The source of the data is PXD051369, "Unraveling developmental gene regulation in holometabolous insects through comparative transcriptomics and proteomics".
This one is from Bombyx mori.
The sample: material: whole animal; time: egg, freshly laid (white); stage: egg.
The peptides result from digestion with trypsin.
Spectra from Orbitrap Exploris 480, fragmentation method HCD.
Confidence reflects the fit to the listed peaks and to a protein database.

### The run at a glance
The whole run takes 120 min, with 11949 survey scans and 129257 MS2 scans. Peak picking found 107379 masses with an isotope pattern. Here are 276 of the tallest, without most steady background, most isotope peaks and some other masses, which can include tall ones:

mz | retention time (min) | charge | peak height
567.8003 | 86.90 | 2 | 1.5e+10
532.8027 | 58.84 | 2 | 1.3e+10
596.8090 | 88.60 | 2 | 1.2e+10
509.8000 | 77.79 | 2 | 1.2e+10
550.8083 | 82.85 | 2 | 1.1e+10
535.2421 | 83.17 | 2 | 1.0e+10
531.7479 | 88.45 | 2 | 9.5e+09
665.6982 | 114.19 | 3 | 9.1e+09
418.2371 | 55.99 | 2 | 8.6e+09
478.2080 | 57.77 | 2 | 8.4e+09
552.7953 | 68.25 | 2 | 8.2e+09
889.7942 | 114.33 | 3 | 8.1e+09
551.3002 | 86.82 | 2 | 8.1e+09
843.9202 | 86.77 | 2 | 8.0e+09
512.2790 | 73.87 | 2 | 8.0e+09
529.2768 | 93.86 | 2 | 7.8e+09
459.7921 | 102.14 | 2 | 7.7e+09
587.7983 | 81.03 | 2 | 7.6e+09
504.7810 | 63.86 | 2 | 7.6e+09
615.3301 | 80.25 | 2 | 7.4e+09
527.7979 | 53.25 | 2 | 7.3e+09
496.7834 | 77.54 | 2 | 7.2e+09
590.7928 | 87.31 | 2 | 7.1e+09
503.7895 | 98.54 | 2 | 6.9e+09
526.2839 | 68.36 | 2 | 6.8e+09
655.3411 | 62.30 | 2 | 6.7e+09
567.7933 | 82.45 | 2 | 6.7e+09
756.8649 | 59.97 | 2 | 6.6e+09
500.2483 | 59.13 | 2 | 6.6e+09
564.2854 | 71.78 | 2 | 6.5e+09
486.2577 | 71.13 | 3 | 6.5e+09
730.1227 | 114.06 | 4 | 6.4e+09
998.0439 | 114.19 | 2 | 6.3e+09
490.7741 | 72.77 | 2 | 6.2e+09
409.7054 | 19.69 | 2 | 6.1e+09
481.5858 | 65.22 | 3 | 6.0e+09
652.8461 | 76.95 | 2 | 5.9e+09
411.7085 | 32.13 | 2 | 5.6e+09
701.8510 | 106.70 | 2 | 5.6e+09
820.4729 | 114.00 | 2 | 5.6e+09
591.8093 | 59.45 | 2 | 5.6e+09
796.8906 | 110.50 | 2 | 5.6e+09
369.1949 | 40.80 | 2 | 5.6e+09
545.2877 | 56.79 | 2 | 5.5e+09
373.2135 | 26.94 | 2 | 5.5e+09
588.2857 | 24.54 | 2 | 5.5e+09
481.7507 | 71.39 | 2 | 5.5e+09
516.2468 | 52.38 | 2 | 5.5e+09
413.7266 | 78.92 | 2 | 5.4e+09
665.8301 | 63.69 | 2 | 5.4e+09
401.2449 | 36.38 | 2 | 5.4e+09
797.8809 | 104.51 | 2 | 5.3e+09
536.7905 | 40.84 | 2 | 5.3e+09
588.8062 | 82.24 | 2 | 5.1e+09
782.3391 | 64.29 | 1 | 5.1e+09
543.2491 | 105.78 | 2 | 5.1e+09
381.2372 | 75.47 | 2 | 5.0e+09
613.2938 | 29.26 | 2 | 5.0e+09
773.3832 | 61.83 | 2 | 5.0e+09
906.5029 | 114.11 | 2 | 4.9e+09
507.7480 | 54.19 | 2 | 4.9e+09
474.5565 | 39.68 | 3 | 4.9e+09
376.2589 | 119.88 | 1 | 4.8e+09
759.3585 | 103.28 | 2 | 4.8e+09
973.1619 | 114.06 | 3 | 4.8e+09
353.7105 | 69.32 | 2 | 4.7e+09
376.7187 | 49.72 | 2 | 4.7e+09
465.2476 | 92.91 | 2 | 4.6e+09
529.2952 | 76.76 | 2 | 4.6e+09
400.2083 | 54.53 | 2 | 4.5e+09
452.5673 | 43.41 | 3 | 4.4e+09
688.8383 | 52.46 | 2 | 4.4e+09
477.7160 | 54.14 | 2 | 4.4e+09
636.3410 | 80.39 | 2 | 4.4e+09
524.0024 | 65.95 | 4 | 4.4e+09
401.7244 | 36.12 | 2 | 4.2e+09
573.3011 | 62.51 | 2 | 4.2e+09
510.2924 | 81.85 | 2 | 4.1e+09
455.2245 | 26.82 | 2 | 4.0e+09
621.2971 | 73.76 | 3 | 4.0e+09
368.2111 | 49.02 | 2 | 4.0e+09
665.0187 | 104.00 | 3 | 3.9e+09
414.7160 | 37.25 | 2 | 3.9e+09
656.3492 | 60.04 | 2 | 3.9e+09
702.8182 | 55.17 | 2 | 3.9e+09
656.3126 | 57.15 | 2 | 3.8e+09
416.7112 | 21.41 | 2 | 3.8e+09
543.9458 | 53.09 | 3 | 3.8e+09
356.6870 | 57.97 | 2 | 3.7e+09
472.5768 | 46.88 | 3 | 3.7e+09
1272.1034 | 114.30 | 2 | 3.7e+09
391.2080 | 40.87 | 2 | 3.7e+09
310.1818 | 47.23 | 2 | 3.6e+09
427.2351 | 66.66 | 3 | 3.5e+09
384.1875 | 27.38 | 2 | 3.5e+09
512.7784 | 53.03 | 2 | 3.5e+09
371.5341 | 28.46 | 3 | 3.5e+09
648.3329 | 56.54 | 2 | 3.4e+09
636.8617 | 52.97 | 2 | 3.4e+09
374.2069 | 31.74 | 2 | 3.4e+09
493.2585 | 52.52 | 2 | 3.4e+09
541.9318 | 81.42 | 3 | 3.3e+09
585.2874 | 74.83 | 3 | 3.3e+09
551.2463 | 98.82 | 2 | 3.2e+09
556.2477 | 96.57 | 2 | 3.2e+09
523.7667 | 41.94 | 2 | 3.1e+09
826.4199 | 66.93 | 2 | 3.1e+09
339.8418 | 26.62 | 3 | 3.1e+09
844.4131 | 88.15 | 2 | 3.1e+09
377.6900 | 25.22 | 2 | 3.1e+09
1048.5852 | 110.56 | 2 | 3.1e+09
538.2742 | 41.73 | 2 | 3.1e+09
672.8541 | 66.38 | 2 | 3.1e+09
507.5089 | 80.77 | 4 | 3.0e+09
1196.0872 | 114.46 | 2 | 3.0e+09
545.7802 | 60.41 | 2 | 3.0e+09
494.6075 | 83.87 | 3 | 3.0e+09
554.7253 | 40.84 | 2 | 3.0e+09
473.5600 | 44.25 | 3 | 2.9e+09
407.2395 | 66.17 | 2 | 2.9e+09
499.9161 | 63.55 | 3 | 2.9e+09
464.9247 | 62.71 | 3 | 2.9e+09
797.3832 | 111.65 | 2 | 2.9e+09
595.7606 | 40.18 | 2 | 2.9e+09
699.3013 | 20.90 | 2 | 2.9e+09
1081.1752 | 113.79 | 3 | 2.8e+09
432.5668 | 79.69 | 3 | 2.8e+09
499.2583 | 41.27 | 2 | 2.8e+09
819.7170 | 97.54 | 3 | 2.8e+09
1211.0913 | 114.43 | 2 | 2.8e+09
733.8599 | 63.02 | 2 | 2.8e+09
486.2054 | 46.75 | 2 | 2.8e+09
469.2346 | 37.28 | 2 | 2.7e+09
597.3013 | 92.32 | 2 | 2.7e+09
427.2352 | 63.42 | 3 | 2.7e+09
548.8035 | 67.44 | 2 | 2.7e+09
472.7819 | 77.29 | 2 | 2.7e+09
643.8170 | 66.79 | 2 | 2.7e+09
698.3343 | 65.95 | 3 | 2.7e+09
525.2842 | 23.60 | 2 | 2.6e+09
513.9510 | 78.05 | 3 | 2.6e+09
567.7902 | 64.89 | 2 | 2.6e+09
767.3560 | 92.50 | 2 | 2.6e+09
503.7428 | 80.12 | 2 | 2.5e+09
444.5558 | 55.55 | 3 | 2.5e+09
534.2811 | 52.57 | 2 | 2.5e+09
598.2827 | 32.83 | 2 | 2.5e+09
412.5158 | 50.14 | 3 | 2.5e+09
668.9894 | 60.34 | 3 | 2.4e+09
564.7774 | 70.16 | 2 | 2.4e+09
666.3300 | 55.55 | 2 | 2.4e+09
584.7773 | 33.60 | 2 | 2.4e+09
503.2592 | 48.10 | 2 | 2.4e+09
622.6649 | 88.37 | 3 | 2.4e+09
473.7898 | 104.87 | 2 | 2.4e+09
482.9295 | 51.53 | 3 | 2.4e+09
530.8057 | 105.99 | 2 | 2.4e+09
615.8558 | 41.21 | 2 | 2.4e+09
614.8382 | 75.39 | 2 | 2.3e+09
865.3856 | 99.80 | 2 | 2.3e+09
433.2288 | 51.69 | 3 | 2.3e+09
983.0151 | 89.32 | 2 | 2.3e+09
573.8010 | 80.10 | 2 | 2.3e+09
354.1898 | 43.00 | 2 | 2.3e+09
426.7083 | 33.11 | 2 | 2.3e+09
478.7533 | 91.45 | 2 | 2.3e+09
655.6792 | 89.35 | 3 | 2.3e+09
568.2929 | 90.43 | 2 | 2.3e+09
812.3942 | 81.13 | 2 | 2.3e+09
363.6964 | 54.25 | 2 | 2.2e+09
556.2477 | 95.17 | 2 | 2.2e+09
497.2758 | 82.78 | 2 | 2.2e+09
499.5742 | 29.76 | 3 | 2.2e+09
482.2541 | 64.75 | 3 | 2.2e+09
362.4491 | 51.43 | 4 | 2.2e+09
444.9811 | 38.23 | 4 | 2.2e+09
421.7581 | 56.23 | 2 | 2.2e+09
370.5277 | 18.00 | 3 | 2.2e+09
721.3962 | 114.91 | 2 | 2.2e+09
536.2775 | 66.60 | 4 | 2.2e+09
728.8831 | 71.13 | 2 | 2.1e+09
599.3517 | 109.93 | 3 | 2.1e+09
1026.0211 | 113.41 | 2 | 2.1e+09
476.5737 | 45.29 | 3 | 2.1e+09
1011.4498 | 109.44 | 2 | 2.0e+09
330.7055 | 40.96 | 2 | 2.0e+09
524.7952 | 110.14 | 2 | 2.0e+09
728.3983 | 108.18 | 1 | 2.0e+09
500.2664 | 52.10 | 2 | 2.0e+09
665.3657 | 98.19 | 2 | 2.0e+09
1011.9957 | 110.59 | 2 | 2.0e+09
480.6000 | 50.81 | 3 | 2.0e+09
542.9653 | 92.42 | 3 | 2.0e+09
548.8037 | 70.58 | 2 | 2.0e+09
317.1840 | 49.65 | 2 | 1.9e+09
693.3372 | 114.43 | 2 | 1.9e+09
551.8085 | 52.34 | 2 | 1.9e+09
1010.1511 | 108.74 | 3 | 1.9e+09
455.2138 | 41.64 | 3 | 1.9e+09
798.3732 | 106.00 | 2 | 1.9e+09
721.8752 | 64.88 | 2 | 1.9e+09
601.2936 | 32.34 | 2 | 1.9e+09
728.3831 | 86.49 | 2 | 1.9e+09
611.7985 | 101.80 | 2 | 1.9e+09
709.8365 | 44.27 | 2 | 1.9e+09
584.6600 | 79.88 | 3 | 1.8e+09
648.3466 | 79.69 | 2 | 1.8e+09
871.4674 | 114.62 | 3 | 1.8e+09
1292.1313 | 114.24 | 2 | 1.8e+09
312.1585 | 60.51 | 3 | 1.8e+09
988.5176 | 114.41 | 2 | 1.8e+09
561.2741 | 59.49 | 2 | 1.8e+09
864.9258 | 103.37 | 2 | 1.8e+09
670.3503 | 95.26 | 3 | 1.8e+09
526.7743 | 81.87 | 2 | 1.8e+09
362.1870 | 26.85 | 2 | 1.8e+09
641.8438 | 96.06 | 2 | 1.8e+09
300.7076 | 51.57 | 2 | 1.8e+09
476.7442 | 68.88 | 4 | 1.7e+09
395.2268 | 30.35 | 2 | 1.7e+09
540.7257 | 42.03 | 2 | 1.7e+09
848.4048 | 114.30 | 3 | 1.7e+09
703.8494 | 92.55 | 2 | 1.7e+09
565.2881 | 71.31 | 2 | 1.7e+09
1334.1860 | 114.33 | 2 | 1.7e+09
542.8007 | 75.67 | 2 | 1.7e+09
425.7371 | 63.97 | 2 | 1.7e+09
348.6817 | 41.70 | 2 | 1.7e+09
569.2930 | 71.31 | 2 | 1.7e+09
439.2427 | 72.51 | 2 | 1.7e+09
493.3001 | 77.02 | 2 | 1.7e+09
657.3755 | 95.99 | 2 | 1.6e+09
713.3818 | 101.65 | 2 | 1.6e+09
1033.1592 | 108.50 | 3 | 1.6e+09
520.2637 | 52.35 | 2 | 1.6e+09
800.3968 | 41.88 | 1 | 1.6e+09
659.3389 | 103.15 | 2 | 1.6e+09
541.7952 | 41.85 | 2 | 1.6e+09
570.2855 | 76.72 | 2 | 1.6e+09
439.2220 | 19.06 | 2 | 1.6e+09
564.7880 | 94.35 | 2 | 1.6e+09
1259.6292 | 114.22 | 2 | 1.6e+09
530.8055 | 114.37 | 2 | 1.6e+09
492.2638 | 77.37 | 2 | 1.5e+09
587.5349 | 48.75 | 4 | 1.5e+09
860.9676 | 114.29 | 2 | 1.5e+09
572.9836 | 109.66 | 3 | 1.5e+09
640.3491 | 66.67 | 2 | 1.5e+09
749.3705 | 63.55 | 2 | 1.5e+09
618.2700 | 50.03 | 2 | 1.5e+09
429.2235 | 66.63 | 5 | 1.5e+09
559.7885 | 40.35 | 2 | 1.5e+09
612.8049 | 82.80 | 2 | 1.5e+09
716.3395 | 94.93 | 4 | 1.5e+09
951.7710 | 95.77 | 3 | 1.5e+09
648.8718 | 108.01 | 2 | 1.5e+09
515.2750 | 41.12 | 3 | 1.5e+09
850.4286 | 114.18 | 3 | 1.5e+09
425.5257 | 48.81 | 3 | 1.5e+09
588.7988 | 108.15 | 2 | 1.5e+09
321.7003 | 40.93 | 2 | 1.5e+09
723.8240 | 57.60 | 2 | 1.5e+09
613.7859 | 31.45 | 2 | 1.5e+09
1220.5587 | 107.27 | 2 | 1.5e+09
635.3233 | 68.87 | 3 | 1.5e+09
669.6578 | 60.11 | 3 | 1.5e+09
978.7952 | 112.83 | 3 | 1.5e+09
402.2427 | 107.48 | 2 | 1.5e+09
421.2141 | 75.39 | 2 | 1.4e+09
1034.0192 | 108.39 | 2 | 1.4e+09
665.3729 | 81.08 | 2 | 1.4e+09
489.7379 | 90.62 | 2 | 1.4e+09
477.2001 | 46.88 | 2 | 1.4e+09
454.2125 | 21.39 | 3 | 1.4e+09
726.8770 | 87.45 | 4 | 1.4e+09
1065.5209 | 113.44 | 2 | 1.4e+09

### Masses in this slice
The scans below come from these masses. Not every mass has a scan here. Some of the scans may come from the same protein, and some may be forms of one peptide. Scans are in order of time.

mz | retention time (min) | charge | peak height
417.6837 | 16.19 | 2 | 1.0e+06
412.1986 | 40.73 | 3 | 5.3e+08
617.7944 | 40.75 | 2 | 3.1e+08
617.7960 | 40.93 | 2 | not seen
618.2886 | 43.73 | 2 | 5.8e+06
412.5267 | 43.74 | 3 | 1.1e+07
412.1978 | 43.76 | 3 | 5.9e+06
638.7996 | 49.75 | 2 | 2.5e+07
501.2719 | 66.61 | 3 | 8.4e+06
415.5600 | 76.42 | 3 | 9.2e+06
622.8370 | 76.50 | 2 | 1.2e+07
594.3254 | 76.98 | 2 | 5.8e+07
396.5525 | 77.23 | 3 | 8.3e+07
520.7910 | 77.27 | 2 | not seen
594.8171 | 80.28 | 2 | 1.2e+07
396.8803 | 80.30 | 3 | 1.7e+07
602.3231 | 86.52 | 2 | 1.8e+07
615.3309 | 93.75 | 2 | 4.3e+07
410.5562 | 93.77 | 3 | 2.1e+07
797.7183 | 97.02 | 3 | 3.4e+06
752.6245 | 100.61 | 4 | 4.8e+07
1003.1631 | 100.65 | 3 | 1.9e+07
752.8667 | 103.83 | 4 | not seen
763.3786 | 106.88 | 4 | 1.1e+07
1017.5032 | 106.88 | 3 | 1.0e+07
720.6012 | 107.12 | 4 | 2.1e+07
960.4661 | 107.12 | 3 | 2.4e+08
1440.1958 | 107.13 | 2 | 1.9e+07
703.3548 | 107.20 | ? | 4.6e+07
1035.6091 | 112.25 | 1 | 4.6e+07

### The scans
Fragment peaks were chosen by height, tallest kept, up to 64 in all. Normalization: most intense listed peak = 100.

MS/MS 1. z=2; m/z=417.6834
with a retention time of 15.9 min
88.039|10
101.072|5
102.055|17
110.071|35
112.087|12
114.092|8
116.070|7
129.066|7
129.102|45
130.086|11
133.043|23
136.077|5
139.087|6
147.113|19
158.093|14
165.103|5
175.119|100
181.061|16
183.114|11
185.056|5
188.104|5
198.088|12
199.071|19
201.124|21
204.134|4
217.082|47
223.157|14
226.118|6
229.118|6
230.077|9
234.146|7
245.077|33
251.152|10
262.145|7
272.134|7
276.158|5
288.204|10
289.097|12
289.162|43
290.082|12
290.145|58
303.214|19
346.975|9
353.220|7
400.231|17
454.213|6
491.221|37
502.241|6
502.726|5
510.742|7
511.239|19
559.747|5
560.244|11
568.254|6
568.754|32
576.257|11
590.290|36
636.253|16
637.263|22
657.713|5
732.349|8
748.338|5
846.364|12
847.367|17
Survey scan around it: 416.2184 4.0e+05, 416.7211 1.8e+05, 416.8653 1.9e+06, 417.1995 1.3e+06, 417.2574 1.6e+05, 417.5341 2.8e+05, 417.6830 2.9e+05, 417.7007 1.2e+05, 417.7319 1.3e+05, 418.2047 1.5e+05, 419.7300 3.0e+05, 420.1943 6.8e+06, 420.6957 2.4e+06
Putative peptide: DEVSDNR 40%
Source protein: Apolipophorin protein (I, G1UIS8), if the peptide is right
Peak annotations:
175.119,y1
289.162,y2
491.221,y4
590.290,y5
245.077,b2
158.093,y1-17
272.134,y2-17
88.039,a1
217.082,a2
102.055,immonium E
112.087,immonium R-17

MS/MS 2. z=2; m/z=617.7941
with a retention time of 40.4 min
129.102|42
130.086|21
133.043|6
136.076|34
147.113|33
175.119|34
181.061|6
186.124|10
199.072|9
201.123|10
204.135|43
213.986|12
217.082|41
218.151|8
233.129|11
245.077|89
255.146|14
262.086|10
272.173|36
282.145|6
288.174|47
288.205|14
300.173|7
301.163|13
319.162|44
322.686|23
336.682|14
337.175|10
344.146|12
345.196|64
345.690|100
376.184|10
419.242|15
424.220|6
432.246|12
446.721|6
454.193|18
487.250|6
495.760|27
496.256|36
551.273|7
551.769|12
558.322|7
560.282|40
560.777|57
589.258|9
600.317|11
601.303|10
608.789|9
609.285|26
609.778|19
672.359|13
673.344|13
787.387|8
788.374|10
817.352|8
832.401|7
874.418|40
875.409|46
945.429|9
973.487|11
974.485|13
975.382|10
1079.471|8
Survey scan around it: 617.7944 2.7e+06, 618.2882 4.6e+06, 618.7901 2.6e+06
Putative peptide: DEVSDNRFPR 99%
Source protein: Apolipophorin protein (I, G1UIS8)
Peak annotations:
175.119,y1
272.173,y2
419.242,y3
345.196,y5(2+)
495.760,y8(2+)
560.282,y9(2+)
245.077,b2
344.146,b3
255.146,y2-17
672.359,y5-17
336.682,y5-17(2+)
787.387,y6-17
874.418,y7-17
973.487,y8-17
487.250,y8-17(2+)
551.273,y9-18(2+)
551.769,y9-17(2+)
217.082,a2
608.789,precursor-18(2+)
609.285,precursor-17(2+)
974.485,y8-17+i

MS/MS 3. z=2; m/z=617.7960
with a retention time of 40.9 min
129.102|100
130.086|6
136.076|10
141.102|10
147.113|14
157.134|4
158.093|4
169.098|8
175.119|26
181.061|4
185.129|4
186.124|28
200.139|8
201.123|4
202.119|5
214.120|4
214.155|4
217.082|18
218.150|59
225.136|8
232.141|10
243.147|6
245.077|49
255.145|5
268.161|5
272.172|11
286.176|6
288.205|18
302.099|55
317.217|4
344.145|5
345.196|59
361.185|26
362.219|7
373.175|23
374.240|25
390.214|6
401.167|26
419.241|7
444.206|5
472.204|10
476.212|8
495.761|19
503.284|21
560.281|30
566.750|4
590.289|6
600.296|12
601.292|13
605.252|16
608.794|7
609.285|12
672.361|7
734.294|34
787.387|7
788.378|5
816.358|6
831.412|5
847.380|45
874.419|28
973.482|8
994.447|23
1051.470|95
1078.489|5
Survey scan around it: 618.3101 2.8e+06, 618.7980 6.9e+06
The same precursor as scan 2. Recurring here: that scan's b2, b3, y1, y2, y3, y5(2+), y8(2+) and y9(2+).
Putative peptide: DEVSDNRFPR 99%
Source protein: Apolipophorin protein (I, G1UIS8)
Peak annotations:
175.119,y1
272.172,y2
419.241,y3
345.196,y5(2+)
495.761,y8(2+)
560.281,y9(2+)
245.077,b2
344.145,b3
158.093,y1-17
255.145,y2-17
672.361,y5-17
787.387,y6-17
874.419,y7-17
973.482,y8-17
217.082,a2
608.794,precursor-18(2+)
609.285,precursor-17(2+)

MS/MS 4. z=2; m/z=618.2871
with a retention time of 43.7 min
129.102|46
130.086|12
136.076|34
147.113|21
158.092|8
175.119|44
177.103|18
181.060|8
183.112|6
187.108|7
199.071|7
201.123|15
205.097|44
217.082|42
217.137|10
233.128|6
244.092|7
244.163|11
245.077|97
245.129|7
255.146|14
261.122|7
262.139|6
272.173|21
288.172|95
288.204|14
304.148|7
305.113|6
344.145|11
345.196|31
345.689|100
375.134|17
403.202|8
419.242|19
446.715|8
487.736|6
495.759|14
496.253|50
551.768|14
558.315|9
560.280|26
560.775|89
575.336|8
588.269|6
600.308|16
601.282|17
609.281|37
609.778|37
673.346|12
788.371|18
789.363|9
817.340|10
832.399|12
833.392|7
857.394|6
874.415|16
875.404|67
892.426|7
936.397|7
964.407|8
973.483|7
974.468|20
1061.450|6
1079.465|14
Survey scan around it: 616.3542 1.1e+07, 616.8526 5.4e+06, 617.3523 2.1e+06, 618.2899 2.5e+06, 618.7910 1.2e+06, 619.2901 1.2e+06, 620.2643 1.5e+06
Compared with scan 3, the neutral mass is about 0.98 Da heavier. Shared peaks include scan 3's b2, b3, y1, y2 and y3. Moved by the same mass, divided by the ion's charge: scan 3's y5(2+) to 345.689, y8(2+) to 496.253, y9(2+) to 560.775.
Putative peptide: DEVSDN(+0.98)RFPR 99%
Source protein: Apolipophorin protein (I, G1UIS8)
Peak annotations:
175.119,y1
272.173,y2
419.242,y3
575.336,y4
345.689,y5(2+)
403.202,y6(2+)
892.426,y7
446.715,y7(2+)
496.253,y8(2+)
560.775,y9(2+)
245.077,b2
344.145,b3
817.340,b7
964.407,b8
1061.450,b9
158.092,y1-17
255.146,y2-17
558.315,y4-17
673.346,y5-17
788.371,y6-17
874.415,y7-18
875.404,y7-17
973.483,y8-18
974.468,y8-17
487.736,y8-17(2+)
551.768,y9-18(2+)
217.082,a2
609.281,precursor-18(2+)
609.778,precursor-17(2+)
187.108,internal VS
245.129,internal FP

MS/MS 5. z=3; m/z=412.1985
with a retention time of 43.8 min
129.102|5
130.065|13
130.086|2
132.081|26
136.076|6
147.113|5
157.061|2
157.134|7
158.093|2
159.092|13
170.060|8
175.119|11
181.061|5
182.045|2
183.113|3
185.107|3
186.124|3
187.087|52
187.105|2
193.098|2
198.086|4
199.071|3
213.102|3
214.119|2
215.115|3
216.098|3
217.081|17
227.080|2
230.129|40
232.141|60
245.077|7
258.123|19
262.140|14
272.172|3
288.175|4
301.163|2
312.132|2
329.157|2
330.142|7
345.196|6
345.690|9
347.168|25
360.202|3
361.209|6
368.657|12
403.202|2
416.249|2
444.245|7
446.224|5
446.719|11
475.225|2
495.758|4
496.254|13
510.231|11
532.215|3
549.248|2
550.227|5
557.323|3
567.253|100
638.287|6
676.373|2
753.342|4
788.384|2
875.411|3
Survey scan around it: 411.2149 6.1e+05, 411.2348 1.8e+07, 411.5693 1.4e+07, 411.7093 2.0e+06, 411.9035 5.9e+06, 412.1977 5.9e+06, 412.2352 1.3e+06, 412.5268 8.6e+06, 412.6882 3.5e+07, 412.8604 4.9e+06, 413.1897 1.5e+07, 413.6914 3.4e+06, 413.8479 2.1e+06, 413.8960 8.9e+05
Same neutral mass as scan 2, at another charge, but 3 min later. Shared peaks include scan 2's b2, y1, y2, y5(2+) and y8(2+).
Putative peptide: DEVSDNRFPR 90%
Source protein: Apolipophorin protein (I, G1UIS8)
Peak annotations:
175.119,y1
272.172,y2
288.175,y4(2+)
345.196,y5(2+)
446.224,y7(2+)
495.758,y8(2+)
245.077,b2
158.093,y1-17
217.081,a2

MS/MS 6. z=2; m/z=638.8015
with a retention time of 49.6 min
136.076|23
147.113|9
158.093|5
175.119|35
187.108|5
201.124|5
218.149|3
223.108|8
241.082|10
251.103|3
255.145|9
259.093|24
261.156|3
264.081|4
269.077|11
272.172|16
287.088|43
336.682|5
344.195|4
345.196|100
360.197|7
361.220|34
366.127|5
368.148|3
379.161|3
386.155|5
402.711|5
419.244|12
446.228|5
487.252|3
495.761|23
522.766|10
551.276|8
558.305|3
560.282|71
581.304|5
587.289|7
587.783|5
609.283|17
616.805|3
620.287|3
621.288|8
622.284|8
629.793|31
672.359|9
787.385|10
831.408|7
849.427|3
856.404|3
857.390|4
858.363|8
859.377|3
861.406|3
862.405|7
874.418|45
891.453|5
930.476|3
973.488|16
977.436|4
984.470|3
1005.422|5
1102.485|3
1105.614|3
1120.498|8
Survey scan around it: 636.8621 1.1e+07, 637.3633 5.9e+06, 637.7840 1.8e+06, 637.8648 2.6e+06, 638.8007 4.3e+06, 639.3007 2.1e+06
Against scan 3, this peptide measures about 42.01 Da heavier. Recurring here: scan 3's y1, y2, y3, y5(2+), y8(2+) and y9(2+). Shifted by that mass: scan 3's b2 to 287.088, b3 to 386.155.
Putative peptide: (+42.01)-DEVSDNRFPR 70%
Source protein: Apolipophorin protein (I, G1UIS8), if the peptide is right
Peak annotations:
175.119,y1
272.172,y2
419.244,y3
345.196,y5(2+)
402.711,y6(2+)
891.453,y7
446.228,y7(2+)
495.761,y8(2+)
560.282,y9(2+)
287.088,b2
386.155,b3
858.363,b7
1005.422,b8
1102.485,b9
158.093,y1-17
255.145,y2-17
672.359,y5-17
336.682,y5-17(2+)
787.385,y6-17
874.418,y7-17
973.488,y8-17
487.252,y8-17(2+)
551.276,y9-18(2+)
269.077,b2-18
368.148,b3-18
259.093,a2
977.436,a8
629.793,precursor-18(2+)
187.108,internal VS

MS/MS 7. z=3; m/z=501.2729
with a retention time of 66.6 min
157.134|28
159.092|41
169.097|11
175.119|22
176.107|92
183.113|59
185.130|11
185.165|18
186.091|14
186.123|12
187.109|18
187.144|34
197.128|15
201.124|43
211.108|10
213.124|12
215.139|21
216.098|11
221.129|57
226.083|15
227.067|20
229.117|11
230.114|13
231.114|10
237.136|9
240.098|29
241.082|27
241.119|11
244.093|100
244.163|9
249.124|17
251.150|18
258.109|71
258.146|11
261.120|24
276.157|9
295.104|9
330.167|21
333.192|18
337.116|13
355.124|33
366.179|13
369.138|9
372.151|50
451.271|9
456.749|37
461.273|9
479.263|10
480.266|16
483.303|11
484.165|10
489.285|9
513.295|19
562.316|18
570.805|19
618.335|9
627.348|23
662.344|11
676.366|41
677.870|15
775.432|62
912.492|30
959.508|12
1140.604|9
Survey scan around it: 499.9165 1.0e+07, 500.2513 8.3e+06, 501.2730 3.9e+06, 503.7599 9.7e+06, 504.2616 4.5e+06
Putative peptide: FTLDLHVNTK(+57.02)EK 90%
Source protein: Apolipophorin protein (I, G1UIS8)
Peak annotations:
276.157,y2
461.273,y3
562.316,y4
676.366,y5
775.432,y6
912.492,y7
456.749,y7(2+)
513.295,y8(2+)
1140.604,y9
570.805,y9(2+)
627.348,y10(2+)
677.870,y11(2+)
249.124,b2
258.146,y2-18
231.114,b2-18
221.129,a2
330.167,internal TLD
366.179,internal DLH
479.263,internal LDLH

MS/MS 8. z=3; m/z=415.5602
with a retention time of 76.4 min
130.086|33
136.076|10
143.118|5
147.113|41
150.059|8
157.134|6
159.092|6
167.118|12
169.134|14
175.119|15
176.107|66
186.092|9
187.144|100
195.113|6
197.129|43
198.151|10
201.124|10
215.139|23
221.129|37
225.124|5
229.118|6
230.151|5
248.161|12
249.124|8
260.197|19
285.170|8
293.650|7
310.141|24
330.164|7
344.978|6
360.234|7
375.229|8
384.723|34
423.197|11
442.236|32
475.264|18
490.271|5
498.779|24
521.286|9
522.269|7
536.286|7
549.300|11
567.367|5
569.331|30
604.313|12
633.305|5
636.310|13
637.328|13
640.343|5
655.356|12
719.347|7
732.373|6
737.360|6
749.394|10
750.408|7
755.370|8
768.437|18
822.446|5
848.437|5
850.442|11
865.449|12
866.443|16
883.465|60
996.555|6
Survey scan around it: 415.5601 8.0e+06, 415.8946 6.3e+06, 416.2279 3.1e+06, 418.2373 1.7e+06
Relative to scan 7, the neutral mass is about 257.14 Da lighter. The peaks in common include scan 7's b2. Shifted by that mass, divided by the ion's charge: that scan's y7 to 655.356 (y5 here), y8(2+) to 384.723 (y6(2+) here), y10(2+) to 498.779 (y8(2+) here), y11(2+) to 549.300 (y9(2+) here).
Putative peptide: FTLDLH(+57.02)VNTK 70%
Source protein: Apolipophorin protein (I, G1UIS8), if the peptide is right
Peak annotations:
147.113,y1
248.161,y2
655.356,y5
768.437,y6
384.723,y6(2+)
996.555,y8
498.779,y8(2+)
549.300,y9(2+)
249.124,b2
883.465,b7
442.236,b7(2+)
130.086,y1-17
230.151,y2-18
866.443,y7-17
221.129,a2
330.164,internal TLD
423.197,internal DLH(+57.02)
521.286,internal LH(+57.02)VN
522.269,internal DLH(+57.02)V
536.286,internal LDLH(+57.02)

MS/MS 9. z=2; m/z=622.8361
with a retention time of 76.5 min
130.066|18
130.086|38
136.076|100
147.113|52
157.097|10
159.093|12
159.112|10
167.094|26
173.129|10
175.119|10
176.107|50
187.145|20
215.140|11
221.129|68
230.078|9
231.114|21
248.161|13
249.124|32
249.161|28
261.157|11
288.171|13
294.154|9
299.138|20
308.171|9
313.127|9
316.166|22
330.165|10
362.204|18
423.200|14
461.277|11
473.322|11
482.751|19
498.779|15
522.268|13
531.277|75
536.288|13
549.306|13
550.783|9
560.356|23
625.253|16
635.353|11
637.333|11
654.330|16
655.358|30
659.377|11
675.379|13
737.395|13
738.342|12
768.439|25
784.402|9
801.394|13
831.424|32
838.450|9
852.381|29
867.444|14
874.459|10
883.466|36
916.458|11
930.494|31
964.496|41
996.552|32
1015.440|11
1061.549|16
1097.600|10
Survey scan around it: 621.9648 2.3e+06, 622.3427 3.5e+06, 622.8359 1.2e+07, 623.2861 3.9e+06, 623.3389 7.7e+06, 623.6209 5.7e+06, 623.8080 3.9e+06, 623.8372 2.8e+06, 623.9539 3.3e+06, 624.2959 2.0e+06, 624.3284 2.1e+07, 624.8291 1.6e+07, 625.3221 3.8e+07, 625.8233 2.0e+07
Relative to scan 7, this peptide measures about 257.14 Da lighter. Shared peaks include that scan's b2. Shifted by that mass, divided by the ion's charge: that scan's y7 to 655.358 (y5 here), y10(2+) to 498.779 (y8(2+) here), y11(2+) to 549.306 (y9(2+) here).
Putative peptide: FTLDLH(+57.02)VNTK 90%
Source protein: Apolipophorin protein (I, G1UIS8)
Peak annotations:
147.113,y1
248.161,y2
461.277,y4
655.358,y5
768.439,y6
996.552,y8
498.779,y8(2+)
1097.600,y9
549.306,y9(2+)
249.124,b2
362.204,b3
784.402,b6
883.466,b7
130.086,y1-17
231.114,b2-18
221.129,a2
330.165,internal TLD
423.200,internal DLH(+57.02)
522.268,internal DLH(+57.02)V
536.288,internal LDLH(+57.02)

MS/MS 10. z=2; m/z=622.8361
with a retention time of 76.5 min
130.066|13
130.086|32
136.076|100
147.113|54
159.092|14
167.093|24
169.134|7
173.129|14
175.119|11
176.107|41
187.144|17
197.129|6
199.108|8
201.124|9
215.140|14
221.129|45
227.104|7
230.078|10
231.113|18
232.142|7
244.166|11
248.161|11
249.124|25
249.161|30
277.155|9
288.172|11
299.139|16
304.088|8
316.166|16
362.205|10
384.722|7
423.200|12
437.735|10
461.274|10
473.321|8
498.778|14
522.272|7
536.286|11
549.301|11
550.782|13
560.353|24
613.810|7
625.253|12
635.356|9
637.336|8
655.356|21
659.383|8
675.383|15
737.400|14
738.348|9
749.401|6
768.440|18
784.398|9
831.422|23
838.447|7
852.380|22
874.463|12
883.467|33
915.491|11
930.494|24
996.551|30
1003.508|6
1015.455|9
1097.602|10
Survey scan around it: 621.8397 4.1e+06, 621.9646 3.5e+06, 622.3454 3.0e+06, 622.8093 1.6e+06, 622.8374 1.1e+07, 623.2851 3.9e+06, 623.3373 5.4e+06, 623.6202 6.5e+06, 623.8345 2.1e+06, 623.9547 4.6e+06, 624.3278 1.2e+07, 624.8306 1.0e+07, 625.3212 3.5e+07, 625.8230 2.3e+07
The same precursor as scan 9 and at about the same time. Recurring here: that scan's y2, y4, y5, y6, y8, y8(2+), y9 and y9(2+).
Putative peptide: FTLDLH(+57.02)VNTK 90%
Source protein: Apolipophorin protein (I, G1UIS8)
Peak annotations:
147.113,y1
248.161,y2
461.274,y4
655.356,y5
768.440,y6
384.722,y6(2+)
996.551,y8
498.778,y8(2+)
1097.602,y9
549.301,y9(2+)
249.124,b2
362.205,b3
784.398,b6
883.467,b7
130.086,y1-17
637.336,y5-18
231.113,b2-18
221.129,a2
423.200,internal DLH(+57.02)
536.286,internal LDLH(+57.02)

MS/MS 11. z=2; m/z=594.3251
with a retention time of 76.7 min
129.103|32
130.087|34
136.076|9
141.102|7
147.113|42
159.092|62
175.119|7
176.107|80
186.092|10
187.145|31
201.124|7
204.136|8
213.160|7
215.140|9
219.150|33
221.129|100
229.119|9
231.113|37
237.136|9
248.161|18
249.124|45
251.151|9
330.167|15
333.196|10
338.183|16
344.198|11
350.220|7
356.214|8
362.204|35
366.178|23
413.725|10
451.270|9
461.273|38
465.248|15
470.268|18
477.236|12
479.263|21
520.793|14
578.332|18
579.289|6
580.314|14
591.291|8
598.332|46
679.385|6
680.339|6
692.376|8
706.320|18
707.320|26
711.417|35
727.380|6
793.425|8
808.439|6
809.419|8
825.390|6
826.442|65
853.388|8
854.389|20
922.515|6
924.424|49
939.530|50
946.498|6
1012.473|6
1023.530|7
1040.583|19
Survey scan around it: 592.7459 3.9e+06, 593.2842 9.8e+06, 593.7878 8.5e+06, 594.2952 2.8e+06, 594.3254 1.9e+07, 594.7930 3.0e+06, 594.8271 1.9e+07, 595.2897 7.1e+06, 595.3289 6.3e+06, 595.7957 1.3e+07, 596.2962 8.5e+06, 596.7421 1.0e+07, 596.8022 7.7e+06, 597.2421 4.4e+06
Against scan 9, this peptide measures about 57.02 Da lighter. The peaks in common include scan 9's b2, b3, y1, y2 and y4. Moved by the same mass: scan 9's b6 to 727.380, b7 to 826.442, y5 to 598.332, y6 to 711.417, y8 to 939.530.
Putative peptide: FTLDLHVNTK 99%
Source protein: Apolipophorin protein (I, G1UIS8)
Peak annotations:
147.113,y1
248.161,y2
461.273,y4
598.332,y5
711.417,y6
356.214,y6(2+)
939.530,y8
470.268,y8(2+)
1040.583,y9
520.793,y9(2+)
249.124,b2
362.204,b3
477.236,b4
727.380,b6
826.442,b7
413.725,b7(2+)
129.103,y1-18
130.087,y1-17
809.419,y7-17
231.113,b2-18
344.198,b3-18
808.439,b7-18
1023.530,b9-18
221.129,a2
187.145,internal TL-28
201.124,internal LD-28
215.140,internal TL
229.119,internal LD
237.136,internal HV
251.151,internal LH
330.167,internal TLD
350.220,internal LHV
366.178,internal DLH
465.248,internal DLHV
479.263,internal LDLH

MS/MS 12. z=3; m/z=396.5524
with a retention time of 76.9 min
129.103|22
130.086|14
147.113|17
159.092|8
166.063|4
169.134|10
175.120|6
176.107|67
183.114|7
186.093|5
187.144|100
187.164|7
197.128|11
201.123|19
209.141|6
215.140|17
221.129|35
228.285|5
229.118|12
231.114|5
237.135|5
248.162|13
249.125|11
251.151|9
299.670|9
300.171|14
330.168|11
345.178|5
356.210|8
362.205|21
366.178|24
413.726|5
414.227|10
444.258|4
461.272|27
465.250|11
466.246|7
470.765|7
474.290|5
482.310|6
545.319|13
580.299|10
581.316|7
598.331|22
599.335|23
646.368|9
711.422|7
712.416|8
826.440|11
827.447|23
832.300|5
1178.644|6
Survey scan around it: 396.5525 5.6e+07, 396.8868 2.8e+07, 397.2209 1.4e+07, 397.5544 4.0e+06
Same neutral mass as scan 11, in a different charge state and at about the same time. The peaks in common include scan 11's b7, b7(2+), y1, y2, y4, y5, y6 and y6(2+).
Putative peptide: FTLDLHVNTK 99%
Source protein: Apolipophorin protein (I, G1UIS8)
Peak annotations:
147.113,y1
248.162,y2
461.272,y4
598.331,y5
299.670,y5(2+)
711.422,y6
356.210,y6(2+)
249.125,b2
362.205,b3
826.440,b7
413.726,b7(2+)
129.103,y1-18
130.086,y1-17
345.178,y3-17
231.114,b2-18
221.129,a2
330.168,internal TLD
366.178,internal DLH

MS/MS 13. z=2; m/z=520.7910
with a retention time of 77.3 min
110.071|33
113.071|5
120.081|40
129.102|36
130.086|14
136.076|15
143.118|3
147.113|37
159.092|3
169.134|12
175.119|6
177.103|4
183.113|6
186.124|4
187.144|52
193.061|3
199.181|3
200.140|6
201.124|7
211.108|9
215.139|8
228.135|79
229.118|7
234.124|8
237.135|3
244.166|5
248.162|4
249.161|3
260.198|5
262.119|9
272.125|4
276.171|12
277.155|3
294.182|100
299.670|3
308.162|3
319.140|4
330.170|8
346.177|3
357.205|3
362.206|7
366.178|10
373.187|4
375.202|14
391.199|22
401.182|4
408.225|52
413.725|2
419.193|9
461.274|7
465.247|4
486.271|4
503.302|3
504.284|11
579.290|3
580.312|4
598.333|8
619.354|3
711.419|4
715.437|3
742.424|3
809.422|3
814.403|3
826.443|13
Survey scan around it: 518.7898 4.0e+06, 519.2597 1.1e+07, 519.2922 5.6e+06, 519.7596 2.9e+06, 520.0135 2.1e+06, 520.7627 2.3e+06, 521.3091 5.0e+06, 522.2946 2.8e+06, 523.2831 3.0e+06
Compared with scan 12, the neutral mass is about 147.07 Da lighter. Recurring here: scan 12's y1, y2, y4, y5, y5(2+) and y6. Shifted by that mass: that scan's b3 to 215.139 (b2 here).
Putative peptide: TLDLHVNTK 99%
Source protein: Apolipophorin protein (I, G1UIS8)
Peak annotations:
147.113,y1
248.162,y2
362.206,y3
461.274,y4
598.333,y5
299.670,y5(2+)
711.419,y6
826.443,y7
413.725,y7(2+)
215.139,b2
330.170,b3
580.312,b5
129.102,y1-18
130.086,y1-17
809.422,y7-17
187.144,a2
366.178,internal DLH
465.247,internal DLHV
110.071,immonium H

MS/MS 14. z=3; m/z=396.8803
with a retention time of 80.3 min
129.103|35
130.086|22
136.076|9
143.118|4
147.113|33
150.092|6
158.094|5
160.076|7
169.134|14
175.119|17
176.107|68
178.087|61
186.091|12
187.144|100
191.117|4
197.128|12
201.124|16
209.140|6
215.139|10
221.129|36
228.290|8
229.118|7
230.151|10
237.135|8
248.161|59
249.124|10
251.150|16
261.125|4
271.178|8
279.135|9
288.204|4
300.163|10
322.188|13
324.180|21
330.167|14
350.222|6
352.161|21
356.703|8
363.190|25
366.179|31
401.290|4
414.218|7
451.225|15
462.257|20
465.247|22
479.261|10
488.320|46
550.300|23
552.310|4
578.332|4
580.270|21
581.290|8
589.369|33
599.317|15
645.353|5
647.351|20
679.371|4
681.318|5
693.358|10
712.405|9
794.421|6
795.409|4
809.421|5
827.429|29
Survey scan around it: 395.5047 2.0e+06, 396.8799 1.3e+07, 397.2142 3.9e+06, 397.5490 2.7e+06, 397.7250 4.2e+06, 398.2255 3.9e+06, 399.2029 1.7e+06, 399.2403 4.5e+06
Against scan 11, the neutral mass is about 0.98 Da heavier. The peaks in common include that scan's b2, y1 and y2. Moved by the same mass, divided by the ion's charge: scan 11's y4 to 462.257, y5 to 599.317, y6 to 712.405, y6(2+) to 356.703.
Putative peptide: FTLDLHVN(+0.98)TK 99%
Source protein: Apolipophorin protein (I, G1UIS8)
Peak annotations:
147.113,y1
248.161,y2
363.190,y3
462.257,y4
599.317,y5
300.163,y5(2+)
712.405,y6
356.703,y6(2+)
827.429,y7
414.218,y7(2+)
249.124,b2
129.103,y1-18
130.086,y1-17
230.151,y2-18
809.421,y7-18
221.129,a2
330.167,internal TLD
350.222,internal LHV
352.161,internal HVN(+0.98)
366.179,internal DLH
465.247,internal DLHV
479.261,internal LDLH

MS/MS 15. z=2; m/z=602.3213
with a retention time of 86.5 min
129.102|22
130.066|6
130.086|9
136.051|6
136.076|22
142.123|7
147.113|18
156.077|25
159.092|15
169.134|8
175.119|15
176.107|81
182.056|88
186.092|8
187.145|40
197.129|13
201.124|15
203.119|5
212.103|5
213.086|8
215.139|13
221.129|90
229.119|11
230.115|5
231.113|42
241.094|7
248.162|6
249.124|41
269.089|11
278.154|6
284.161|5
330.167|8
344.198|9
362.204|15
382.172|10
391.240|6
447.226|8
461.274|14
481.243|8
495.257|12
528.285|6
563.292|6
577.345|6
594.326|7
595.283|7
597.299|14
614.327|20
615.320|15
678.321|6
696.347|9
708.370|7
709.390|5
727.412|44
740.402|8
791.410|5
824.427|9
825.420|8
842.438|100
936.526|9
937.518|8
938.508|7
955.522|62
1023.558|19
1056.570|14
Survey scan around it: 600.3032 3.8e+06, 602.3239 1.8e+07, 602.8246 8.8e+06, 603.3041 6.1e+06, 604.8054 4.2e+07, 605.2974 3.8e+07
Compared with scan 11, the neutral mass is about 15.99 Da heavier. Shared peaks include scan 11's b2, b3, y1, y2 and y4. Shifted by that mass: that scan's b7 to 842.438, y5 to 614.327, y6 to 727.412, y8 to 955.522, y9 to 1056.570.
Putative peptide: FTLDLH(+15.99)VNTK 90%
Source protein: Apolipophorin protein (I, G1UIS8)
Peak annotations:
147.113,y1
248.162,y2
461.274,y4
614.327,y5
727.412,y6
955.522,y8
1056.570,y9
249.124,b2
362.204,b3
842.438,b7
129.102,y1-18
130.086,y1-17
597.299,y5-17
937.518,y8-18
231.113,b2-18
344.198,b3-18
824.427,b7-18
221.129,a2
187.145,internal TL-28
197.129,internal TL-18
201.124,internal LD-28
215.139,internal TL
229.119,internal LD
330.167,internal TLD
382.172,internal DLH(+15.99)
481.243,internal DLH(+15.99)V
495.257,internal LDLH(+15.99)

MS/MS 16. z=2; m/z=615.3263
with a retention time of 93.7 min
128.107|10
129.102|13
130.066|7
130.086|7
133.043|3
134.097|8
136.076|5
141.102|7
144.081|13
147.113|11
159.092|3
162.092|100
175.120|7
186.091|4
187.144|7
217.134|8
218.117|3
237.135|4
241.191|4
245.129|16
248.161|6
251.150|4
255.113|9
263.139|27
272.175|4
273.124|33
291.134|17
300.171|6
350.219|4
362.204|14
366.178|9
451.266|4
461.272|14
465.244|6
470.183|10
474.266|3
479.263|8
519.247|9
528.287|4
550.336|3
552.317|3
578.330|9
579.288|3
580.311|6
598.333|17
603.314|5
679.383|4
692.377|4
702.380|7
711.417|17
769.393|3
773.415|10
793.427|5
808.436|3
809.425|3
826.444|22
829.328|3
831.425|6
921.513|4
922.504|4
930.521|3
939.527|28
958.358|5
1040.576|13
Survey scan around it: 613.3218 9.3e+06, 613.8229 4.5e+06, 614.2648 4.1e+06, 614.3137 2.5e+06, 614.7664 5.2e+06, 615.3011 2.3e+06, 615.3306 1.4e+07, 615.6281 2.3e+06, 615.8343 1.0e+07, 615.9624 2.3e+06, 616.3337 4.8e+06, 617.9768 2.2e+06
Against scan 9, this peptide measures about 15.02 Da lighter. Recurring here: scan 9's y1, y2 and y4. Moved by the same mass: that scan's b6 to 769.393.
Putative peptide: (+42.01)-FTLDLHVNTK 85%
Source protein: Apolipophorin protein (I, G1UIS8)
Peak annotations:
147.113,y1
248.161,y2
362.204,y3
461.272,y4
598.333,y5
711.417,y6
826.444,y7
939.527,y8
1040.576,y9
291.134,b2
519.247,b4
769.393,b6
129.102,y1-18
130.086,y1-17
808.436,y7-18
921.513,y8-18
922.504,y8-17
273.124,b2-18
162.092,a1
263.139,a2
237.135,internal HV
251.150,internal LH
350.219,internal LHV
366.178,internal DLH
465.244,internal DLHV
479.263,internal LDLH

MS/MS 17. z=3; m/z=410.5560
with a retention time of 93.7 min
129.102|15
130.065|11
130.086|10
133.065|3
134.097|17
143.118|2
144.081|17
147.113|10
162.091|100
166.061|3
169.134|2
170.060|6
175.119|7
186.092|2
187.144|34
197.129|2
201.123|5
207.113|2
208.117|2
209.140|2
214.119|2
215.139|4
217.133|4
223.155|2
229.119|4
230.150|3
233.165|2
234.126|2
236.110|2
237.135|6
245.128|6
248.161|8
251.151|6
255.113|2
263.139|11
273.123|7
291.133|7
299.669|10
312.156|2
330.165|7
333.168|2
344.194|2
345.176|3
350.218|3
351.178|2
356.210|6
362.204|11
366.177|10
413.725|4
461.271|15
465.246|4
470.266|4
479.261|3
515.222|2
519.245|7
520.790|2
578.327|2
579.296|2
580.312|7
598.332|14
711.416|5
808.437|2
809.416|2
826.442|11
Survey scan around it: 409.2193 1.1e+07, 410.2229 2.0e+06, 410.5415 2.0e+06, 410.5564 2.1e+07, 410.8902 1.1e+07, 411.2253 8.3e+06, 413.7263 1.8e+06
The same neutral mass as scan 16, in a different charge state and at about the same time. Shared peaks include that scan's b4, y1, y2, y3, y4, y5, y6 and y7.
Putative peptide: (+42.01)-FTLDLHVNTK 90%
Source protein: Apolipophorin protein (I, G1UIS8)
Peak annotations:
147.113,y1
248.161,y2
362.204,y3
461.271,y4
598.332,y5
299.669,y5(2+)
711.416,y6
356.210,y6(2+)
826.442,y7
413.725,y7(2+)
470.266,y8(2+)
520.790,y9(2+)
291.133,b2
519.245,b4
129.102,y1-18
130.086,y1-17
230.150,y2-18
344.194,y3-18
345.176,y3-17
808.437,y7-18
809.416,y7-17
273.123,b2-18
162.091,a1
263.139,a2
187.144,internal TL-28
197.129,internal TL-18
201.123,internal LD-28
209.140,internal HV-28
214.119,internal VN
215.139,internal TL
223.155,internal LH-28
229.119,internal LD
237.135,internal HV
251.151,internal LH
312.156,internal TLD-18
330.165,internal TLD
350.218,internal LHV
351.178,internal HVN
366.177,internal DLH
465.246,internal DLHV
479.261,internal LDLH

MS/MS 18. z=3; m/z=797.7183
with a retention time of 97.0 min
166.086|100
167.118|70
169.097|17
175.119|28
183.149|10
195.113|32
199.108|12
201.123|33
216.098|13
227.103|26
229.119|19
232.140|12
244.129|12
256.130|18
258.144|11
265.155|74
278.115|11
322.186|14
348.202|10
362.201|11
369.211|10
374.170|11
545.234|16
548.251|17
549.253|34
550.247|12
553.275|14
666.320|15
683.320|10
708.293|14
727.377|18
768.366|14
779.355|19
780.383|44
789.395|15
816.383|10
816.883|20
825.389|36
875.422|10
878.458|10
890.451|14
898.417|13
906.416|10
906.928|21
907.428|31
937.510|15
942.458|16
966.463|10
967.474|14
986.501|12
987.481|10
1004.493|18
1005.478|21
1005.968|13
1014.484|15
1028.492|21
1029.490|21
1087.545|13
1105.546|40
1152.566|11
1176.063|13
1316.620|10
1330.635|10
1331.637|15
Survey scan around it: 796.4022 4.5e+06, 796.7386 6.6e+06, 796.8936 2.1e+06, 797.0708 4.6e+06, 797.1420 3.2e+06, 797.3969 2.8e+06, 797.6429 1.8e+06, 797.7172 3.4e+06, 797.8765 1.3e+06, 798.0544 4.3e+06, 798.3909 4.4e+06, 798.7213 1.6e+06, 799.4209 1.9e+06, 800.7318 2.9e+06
Putative peptide: KYHLNAYNTPEFGNYASGVVF 99%
Source protein: Apolipophorin protein (I, G1UIS8)
Peak annotations:
166.086,y1
265.155,y2
890.451,b7
1004.493,b8
1105.546,b9
553.275,b9(2+)
1331.637,b11
666.320,b11(2+)
768.366,b13(2+)
825.389,b14(2+)
906.928,b15(2+)
987.481,b8-17
1087.545,b9-18
816.383,b14-18(2+)
816.883,b14-17(2+)
898.417,b15-17(2+)
199.108,internal TP
216.098,internal NT
227.103,internal PE
244.129,internal SGV
278.115,internal YN
374.170,internal PEF
545.234,internal PEFGN
907.428,b15(2+)+i

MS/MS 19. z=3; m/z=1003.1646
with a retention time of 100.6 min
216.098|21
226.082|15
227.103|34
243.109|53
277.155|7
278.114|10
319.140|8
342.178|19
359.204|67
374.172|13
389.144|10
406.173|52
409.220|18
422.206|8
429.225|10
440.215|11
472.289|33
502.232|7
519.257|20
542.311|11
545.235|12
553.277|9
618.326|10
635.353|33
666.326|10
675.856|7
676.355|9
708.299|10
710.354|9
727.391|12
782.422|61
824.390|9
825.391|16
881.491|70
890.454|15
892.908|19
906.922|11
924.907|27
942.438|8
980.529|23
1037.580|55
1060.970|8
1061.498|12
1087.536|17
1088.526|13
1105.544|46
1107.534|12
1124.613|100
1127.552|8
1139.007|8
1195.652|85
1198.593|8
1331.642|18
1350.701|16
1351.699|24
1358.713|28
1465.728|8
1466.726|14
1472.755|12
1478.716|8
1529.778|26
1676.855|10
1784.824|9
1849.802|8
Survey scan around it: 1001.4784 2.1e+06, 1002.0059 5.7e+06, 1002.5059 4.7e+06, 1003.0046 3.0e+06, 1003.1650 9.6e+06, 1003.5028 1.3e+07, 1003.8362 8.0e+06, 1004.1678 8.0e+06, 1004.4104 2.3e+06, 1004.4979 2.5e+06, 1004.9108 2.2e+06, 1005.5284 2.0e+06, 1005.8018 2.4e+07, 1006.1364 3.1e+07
Compared with scan 18, the neutral mass is about 616.34 Da heavier. Recurring here: scan 18's b7, b9, b9(2+), b11, b11(2+), b14(2+) and b15(2+). Shifted by that mass: scan 18's y1 to 782.422 (y6 here), y2 to 881.491 (y7 here).
Putative peptide: KYHLNAYNTPEFGNYASGVVFYLPSR 99%
Source protein: Apolipophorin protein (I, G1UIS8)
Peak annotations:
359.204,y3
472.289,y4
635.353,y5
782.422,y6
881.491,y7
1037.580,y9
1124.613,y10
1195.652,y11
1358.713,y12
1472.755,y13
1529.778,y14
1676.855,y15
429.225,b3
542.311,b4
727.391,b6
890.454,b7
1105.544,b9
553.277,b9(2+)
1331.642,b11
666.326,b11(2+)
1478.716,b12
825.391,b14(2+)
906.922,b15(2+)
942.438,b16(2+)
342.178,y3-17
618.326,y5-17
1087.536,b9-18
1088.526,b9-17
216.098,internal NT
227.103,internal PE
277.155,internal YL
278.114,internal YN
319.140,internal FGN
374.172,internal PEF
406.173,internal GNYA
545.235,internal PEFGN
708.299,internal PEFGNY

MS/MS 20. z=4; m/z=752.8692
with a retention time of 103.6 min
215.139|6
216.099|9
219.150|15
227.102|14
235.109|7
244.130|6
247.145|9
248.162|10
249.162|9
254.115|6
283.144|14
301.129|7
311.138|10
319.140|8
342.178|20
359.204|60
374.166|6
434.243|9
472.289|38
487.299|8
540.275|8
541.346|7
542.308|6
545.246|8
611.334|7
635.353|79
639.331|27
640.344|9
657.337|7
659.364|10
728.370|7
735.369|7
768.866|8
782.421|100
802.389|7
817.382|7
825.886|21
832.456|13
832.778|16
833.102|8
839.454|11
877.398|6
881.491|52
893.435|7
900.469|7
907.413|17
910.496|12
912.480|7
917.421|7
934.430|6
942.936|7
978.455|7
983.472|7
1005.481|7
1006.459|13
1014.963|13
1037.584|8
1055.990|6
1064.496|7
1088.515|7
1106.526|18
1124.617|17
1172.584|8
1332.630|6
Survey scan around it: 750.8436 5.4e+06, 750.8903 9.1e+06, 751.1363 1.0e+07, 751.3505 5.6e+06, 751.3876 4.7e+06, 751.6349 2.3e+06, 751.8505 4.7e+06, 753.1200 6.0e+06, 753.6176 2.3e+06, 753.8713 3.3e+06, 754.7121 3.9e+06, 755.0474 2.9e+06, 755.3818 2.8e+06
Relative to scan 19, the neutral mass is about 0.98 Da heavier. Recurring here: scan 19's b4, y3, y4, y5, y6, y7, y9 and y10. Moved by the same mass, divided by the ion's charge: that scan's b6 to 728.370, b9 to 1106.526, b11 to 1332.630, b14(2+) to 825.886, b15(2+) to 907.413.
Putative peptide: KYHLN(+0.98)AYNTPEFGNYASGVVFYLPSR 85%; alternatively KYHLNAYN(+0.98)TPEFGNYASGVVFYLPSR 10%
Localization is not certain.
Source protein: Apolipophorin protein (I, G1UIS8)
Peak annotations, assuming the first:
359.204,y3
472.289,y4
635.353,y5
782.421,y6
881.491,y7
1037.584,y9
1124.617,y10
542.308,b4
657.337,b5
728.370,b6
1005.481,b8
1106.526,b9
1332.630,b11
768.866,b13(2+)
825.886,b14(2+)
907.413,b15(2+)
942.936,b16(2+)
1014.963,b18(2+)
1064.496,b19(2+)
342.178,y3-17
639.331,b5-18
1088.515,b9-18
934.430,b16-17(2+)
1006.459,b18-17(2+)
1055.990,b19-17(2+)
216.099,internal NT
219.150,internal VF-28
227.102,internal PE
235.109,internal AY
244.130,internal SGV
247.145,internal VF
283.144,internal FY-28
301.129,internal YH
311.138,internal FY
319.140,internal FGN

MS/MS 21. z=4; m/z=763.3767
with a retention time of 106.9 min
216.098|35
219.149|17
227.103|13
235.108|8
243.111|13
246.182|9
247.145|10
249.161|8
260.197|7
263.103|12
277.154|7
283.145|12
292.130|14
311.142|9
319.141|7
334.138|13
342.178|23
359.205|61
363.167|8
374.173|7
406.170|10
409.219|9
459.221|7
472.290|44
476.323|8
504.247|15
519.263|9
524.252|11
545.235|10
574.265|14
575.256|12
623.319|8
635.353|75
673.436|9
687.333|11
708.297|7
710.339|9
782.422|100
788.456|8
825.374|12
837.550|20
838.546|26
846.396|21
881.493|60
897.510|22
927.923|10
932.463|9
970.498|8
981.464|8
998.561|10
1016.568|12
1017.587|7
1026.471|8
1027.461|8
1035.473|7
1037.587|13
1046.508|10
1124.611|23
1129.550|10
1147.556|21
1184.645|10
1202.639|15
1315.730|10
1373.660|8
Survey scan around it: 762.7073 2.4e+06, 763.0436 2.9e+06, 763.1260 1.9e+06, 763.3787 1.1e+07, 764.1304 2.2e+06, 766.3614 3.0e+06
Putative peptide: (+43.01)-KYHLNAYNTPEFGNYASGVVFYLPSR 25%
Source protein: Apolipophorin protein (I, G1UIS8), if the peptide is right
Peak annotations:
359.205,y3
472.290,y4
635.353,y5
782.422,y6
881.493,y7
1037.587,y9
1124.611,y10
524.252,b8(2+)
342.178,y3-17
1027.461,b18-17(2+)
216.098,internal NT
219.149,internal VF-28
227.103,internal PE
235.108,internal AY
247.145,internal VF
249.161,internal YL-28
277.154,internal YL
283.145,internal FY-28
311.142,internal FY
319.141,internal FGN
374.173,internal PEF
406.170,internal GNYA
545.235,internal PEFGN
708.297,internal PEFGNY

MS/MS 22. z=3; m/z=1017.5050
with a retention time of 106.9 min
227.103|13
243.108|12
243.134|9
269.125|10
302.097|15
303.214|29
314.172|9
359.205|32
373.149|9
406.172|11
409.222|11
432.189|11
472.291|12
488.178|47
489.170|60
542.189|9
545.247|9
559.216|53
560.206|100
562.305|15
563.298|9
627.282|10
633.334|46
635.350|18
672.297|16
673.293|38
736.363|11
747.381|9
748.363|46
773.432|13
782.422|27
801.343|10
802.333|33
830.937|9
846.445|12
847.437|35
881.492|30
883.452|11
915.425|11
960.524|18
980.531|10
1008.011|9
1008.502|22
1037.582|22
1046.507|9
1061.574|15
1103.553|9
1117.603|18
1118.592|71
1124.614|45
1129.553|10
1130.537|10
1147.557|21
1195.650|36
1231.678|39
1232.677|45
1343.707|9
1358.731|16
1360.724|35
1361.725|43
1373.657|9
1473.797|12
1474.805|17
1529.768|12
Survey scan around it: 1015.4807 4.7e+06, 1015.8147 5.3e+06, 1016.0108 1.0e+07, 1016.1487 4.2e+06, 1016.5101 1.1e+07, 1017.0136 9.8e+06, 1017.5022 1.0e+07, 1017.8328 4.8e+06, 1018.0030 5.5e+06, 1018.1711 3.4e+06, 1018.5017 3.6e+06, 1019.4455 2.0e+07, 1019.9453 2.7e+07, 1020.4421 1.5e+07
Putative peptide: no peptide assigned

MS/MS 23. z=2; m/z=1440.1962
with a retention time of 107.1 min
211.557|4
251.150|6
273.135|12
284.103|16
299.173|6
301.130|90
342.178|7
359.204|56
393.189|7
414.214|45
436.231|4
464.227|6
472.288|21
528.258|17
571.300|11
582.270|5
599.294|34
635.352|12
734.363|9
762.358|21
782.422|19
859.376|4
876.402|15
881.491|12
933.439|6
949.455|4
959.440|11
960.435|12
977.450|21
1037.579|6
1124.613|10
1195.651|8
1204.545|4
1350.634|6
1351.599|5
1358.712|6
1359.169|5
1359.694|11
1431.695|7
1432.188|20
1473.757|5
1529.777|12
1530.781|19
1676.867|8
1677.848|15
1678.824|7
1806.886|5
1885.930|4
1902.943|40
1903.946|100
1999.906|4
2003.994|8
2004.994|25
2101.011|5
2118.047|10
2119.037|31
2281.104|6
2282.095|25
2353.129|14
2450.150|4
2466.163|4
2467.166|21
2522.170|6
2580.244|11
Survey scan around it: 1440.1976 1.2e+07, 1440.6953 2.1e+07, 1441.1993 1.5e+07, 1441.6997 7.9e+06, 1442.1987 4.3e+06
Relative to scan 19, the neutral mass is about 128.09 Da lighter. Shared peaks include scan 19's y5, y6, y7, y9, y10, y11, y12 and y14. Shifted by that mass: scan 19's b3 to 301.130 (b2 here), b4 to 414.214 (b3 here), b6 to 599.294 (b5 here), b7 to 762.358 (b6 here), b9 to 977.450 (b8 here).
Putative peptide: YHLNAYNTPEFGNYASGVVFYLPSR 99%
Source protein: Apolipophorin protein (I, G1UIS8)
Peak annotations:
359.204,y3
472.288,y4
635.352,y5
782.422,y6
881.491,y7
1037.579,y9
1124.613,y10
1195.651,y11
1358.712,y12
1529.777,y14
1902.943,y17
2003.994,y18
2118.047,y19
2281.104,y20
2466.163,y22
301.130,b2
414.214,b3
528.258,b4
599.294,b5
762.358,b6
876.402,b7
977.450,b8
1204.545,b21(2+)
342.178,y3-17
1885.930,y17-17
2101.011,y19-17
582.270,b5-17
859.376,b7-17
959.440,b8-18
273.135,a2
571.300,a5
734.363,a6
949.455,a8
1431.695,precursor-17(2+)
251.150,internal HL
299.173,internal LNA
436.231,internal HLNA
960.435,b8-18+i
1432.188,precursor-17(2+)+i
1530.781,y14+i

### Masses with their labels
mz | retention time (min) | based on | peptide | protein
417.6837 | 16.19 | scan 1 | DEVSDNR (only a guess) | I, if the peptide is right
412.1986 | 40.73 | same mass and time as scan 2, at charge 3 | DEVSDNRFPR | I
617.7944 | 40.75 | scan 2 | DEVSDNRFPR | I
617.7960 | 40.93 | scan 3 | DEVSDNRFPR | I
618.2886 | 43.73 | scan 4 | DEVSDN(+0.98)RFPR | I
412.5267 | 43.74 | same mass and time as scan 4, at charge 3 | DEVSDN(+0.98)RFPR | I
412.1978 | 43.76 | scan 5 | DEVSDNRFPR | I
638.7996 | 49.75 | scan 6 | (+42.01)-DEVSDNRFPR (uncertain) | I, if the peptide is right
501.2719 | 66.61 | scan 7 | FTLDLHVNTK(+57.02)EK | I
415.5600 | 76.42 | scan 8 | FTLDLH(+57.02)VNTK (uncertain) | I, if the peptide is right
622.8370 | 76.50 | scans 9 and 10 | FTLDLH(+57.02)VNTK | I
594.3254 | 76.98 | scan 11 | FTLDLHVNTK | I
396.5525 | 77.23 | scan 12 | FTLDLHVNTK | I
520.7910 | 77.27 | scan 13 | TLDLHVNTK | I
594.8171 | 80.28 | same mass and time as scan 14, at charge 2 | FTLDLHVN(+0.98)TK | I
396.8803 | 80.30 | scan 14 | FTLDLHVN(+0.98)TK | I
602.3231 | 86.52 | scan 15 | FTLDLH(+15.99)VNTK | I
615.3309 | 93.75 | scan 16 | (+42.01)-FTLDLHVNTK | I
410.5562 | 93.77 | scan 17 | (+42.01)-FTLDLHVNTK | I
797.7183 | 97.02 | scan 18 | KYHLNAYNTPEFGNYASGVVF | I
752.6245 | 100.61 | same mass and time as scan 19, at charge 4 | KYHLNAYNTPEFGNYASGVVFYLPSR | I
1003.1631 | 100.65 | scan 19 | KYHLNAYNTPEFGNYASGVVFYLPSR | I
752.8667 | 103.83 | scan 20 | KYHLN(+0.98)AYNTPEFGNYASGVVFYLPSR (site uncertain) | I
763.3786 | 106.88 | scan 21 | (+43.01)-KYHLNAYNTPEFGNYASGVVFYLPSR (only a guess) | I, if the peptide is right
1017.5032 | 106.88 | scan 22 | no label | -
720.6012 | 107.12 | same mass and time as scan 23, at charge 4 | YHLNAYNTPEFGNYASGVVFYLPSR | I
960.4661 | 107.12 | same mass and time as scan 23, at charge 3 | YHLNAYNTPEFGNYASGVVFYLPSR | I
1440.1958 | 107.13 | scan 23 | YHLNAYNTPEFGNYASGVVFYLPSR | I
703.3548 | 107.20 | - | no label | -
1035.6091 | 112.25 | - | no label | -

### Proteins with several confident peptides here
- Scans 2, 3, 4, 5, 7, 9, 10, 11, 12, 13, 14, 15, 16, 17, 18, 19, 20 and 23: 7 peptides of Apolipophorin protein (I, G1UIS8). These scans cover residues 2106-2153 of its 3317 residues. Scans 1, 6, 8 and 21 may belong here too.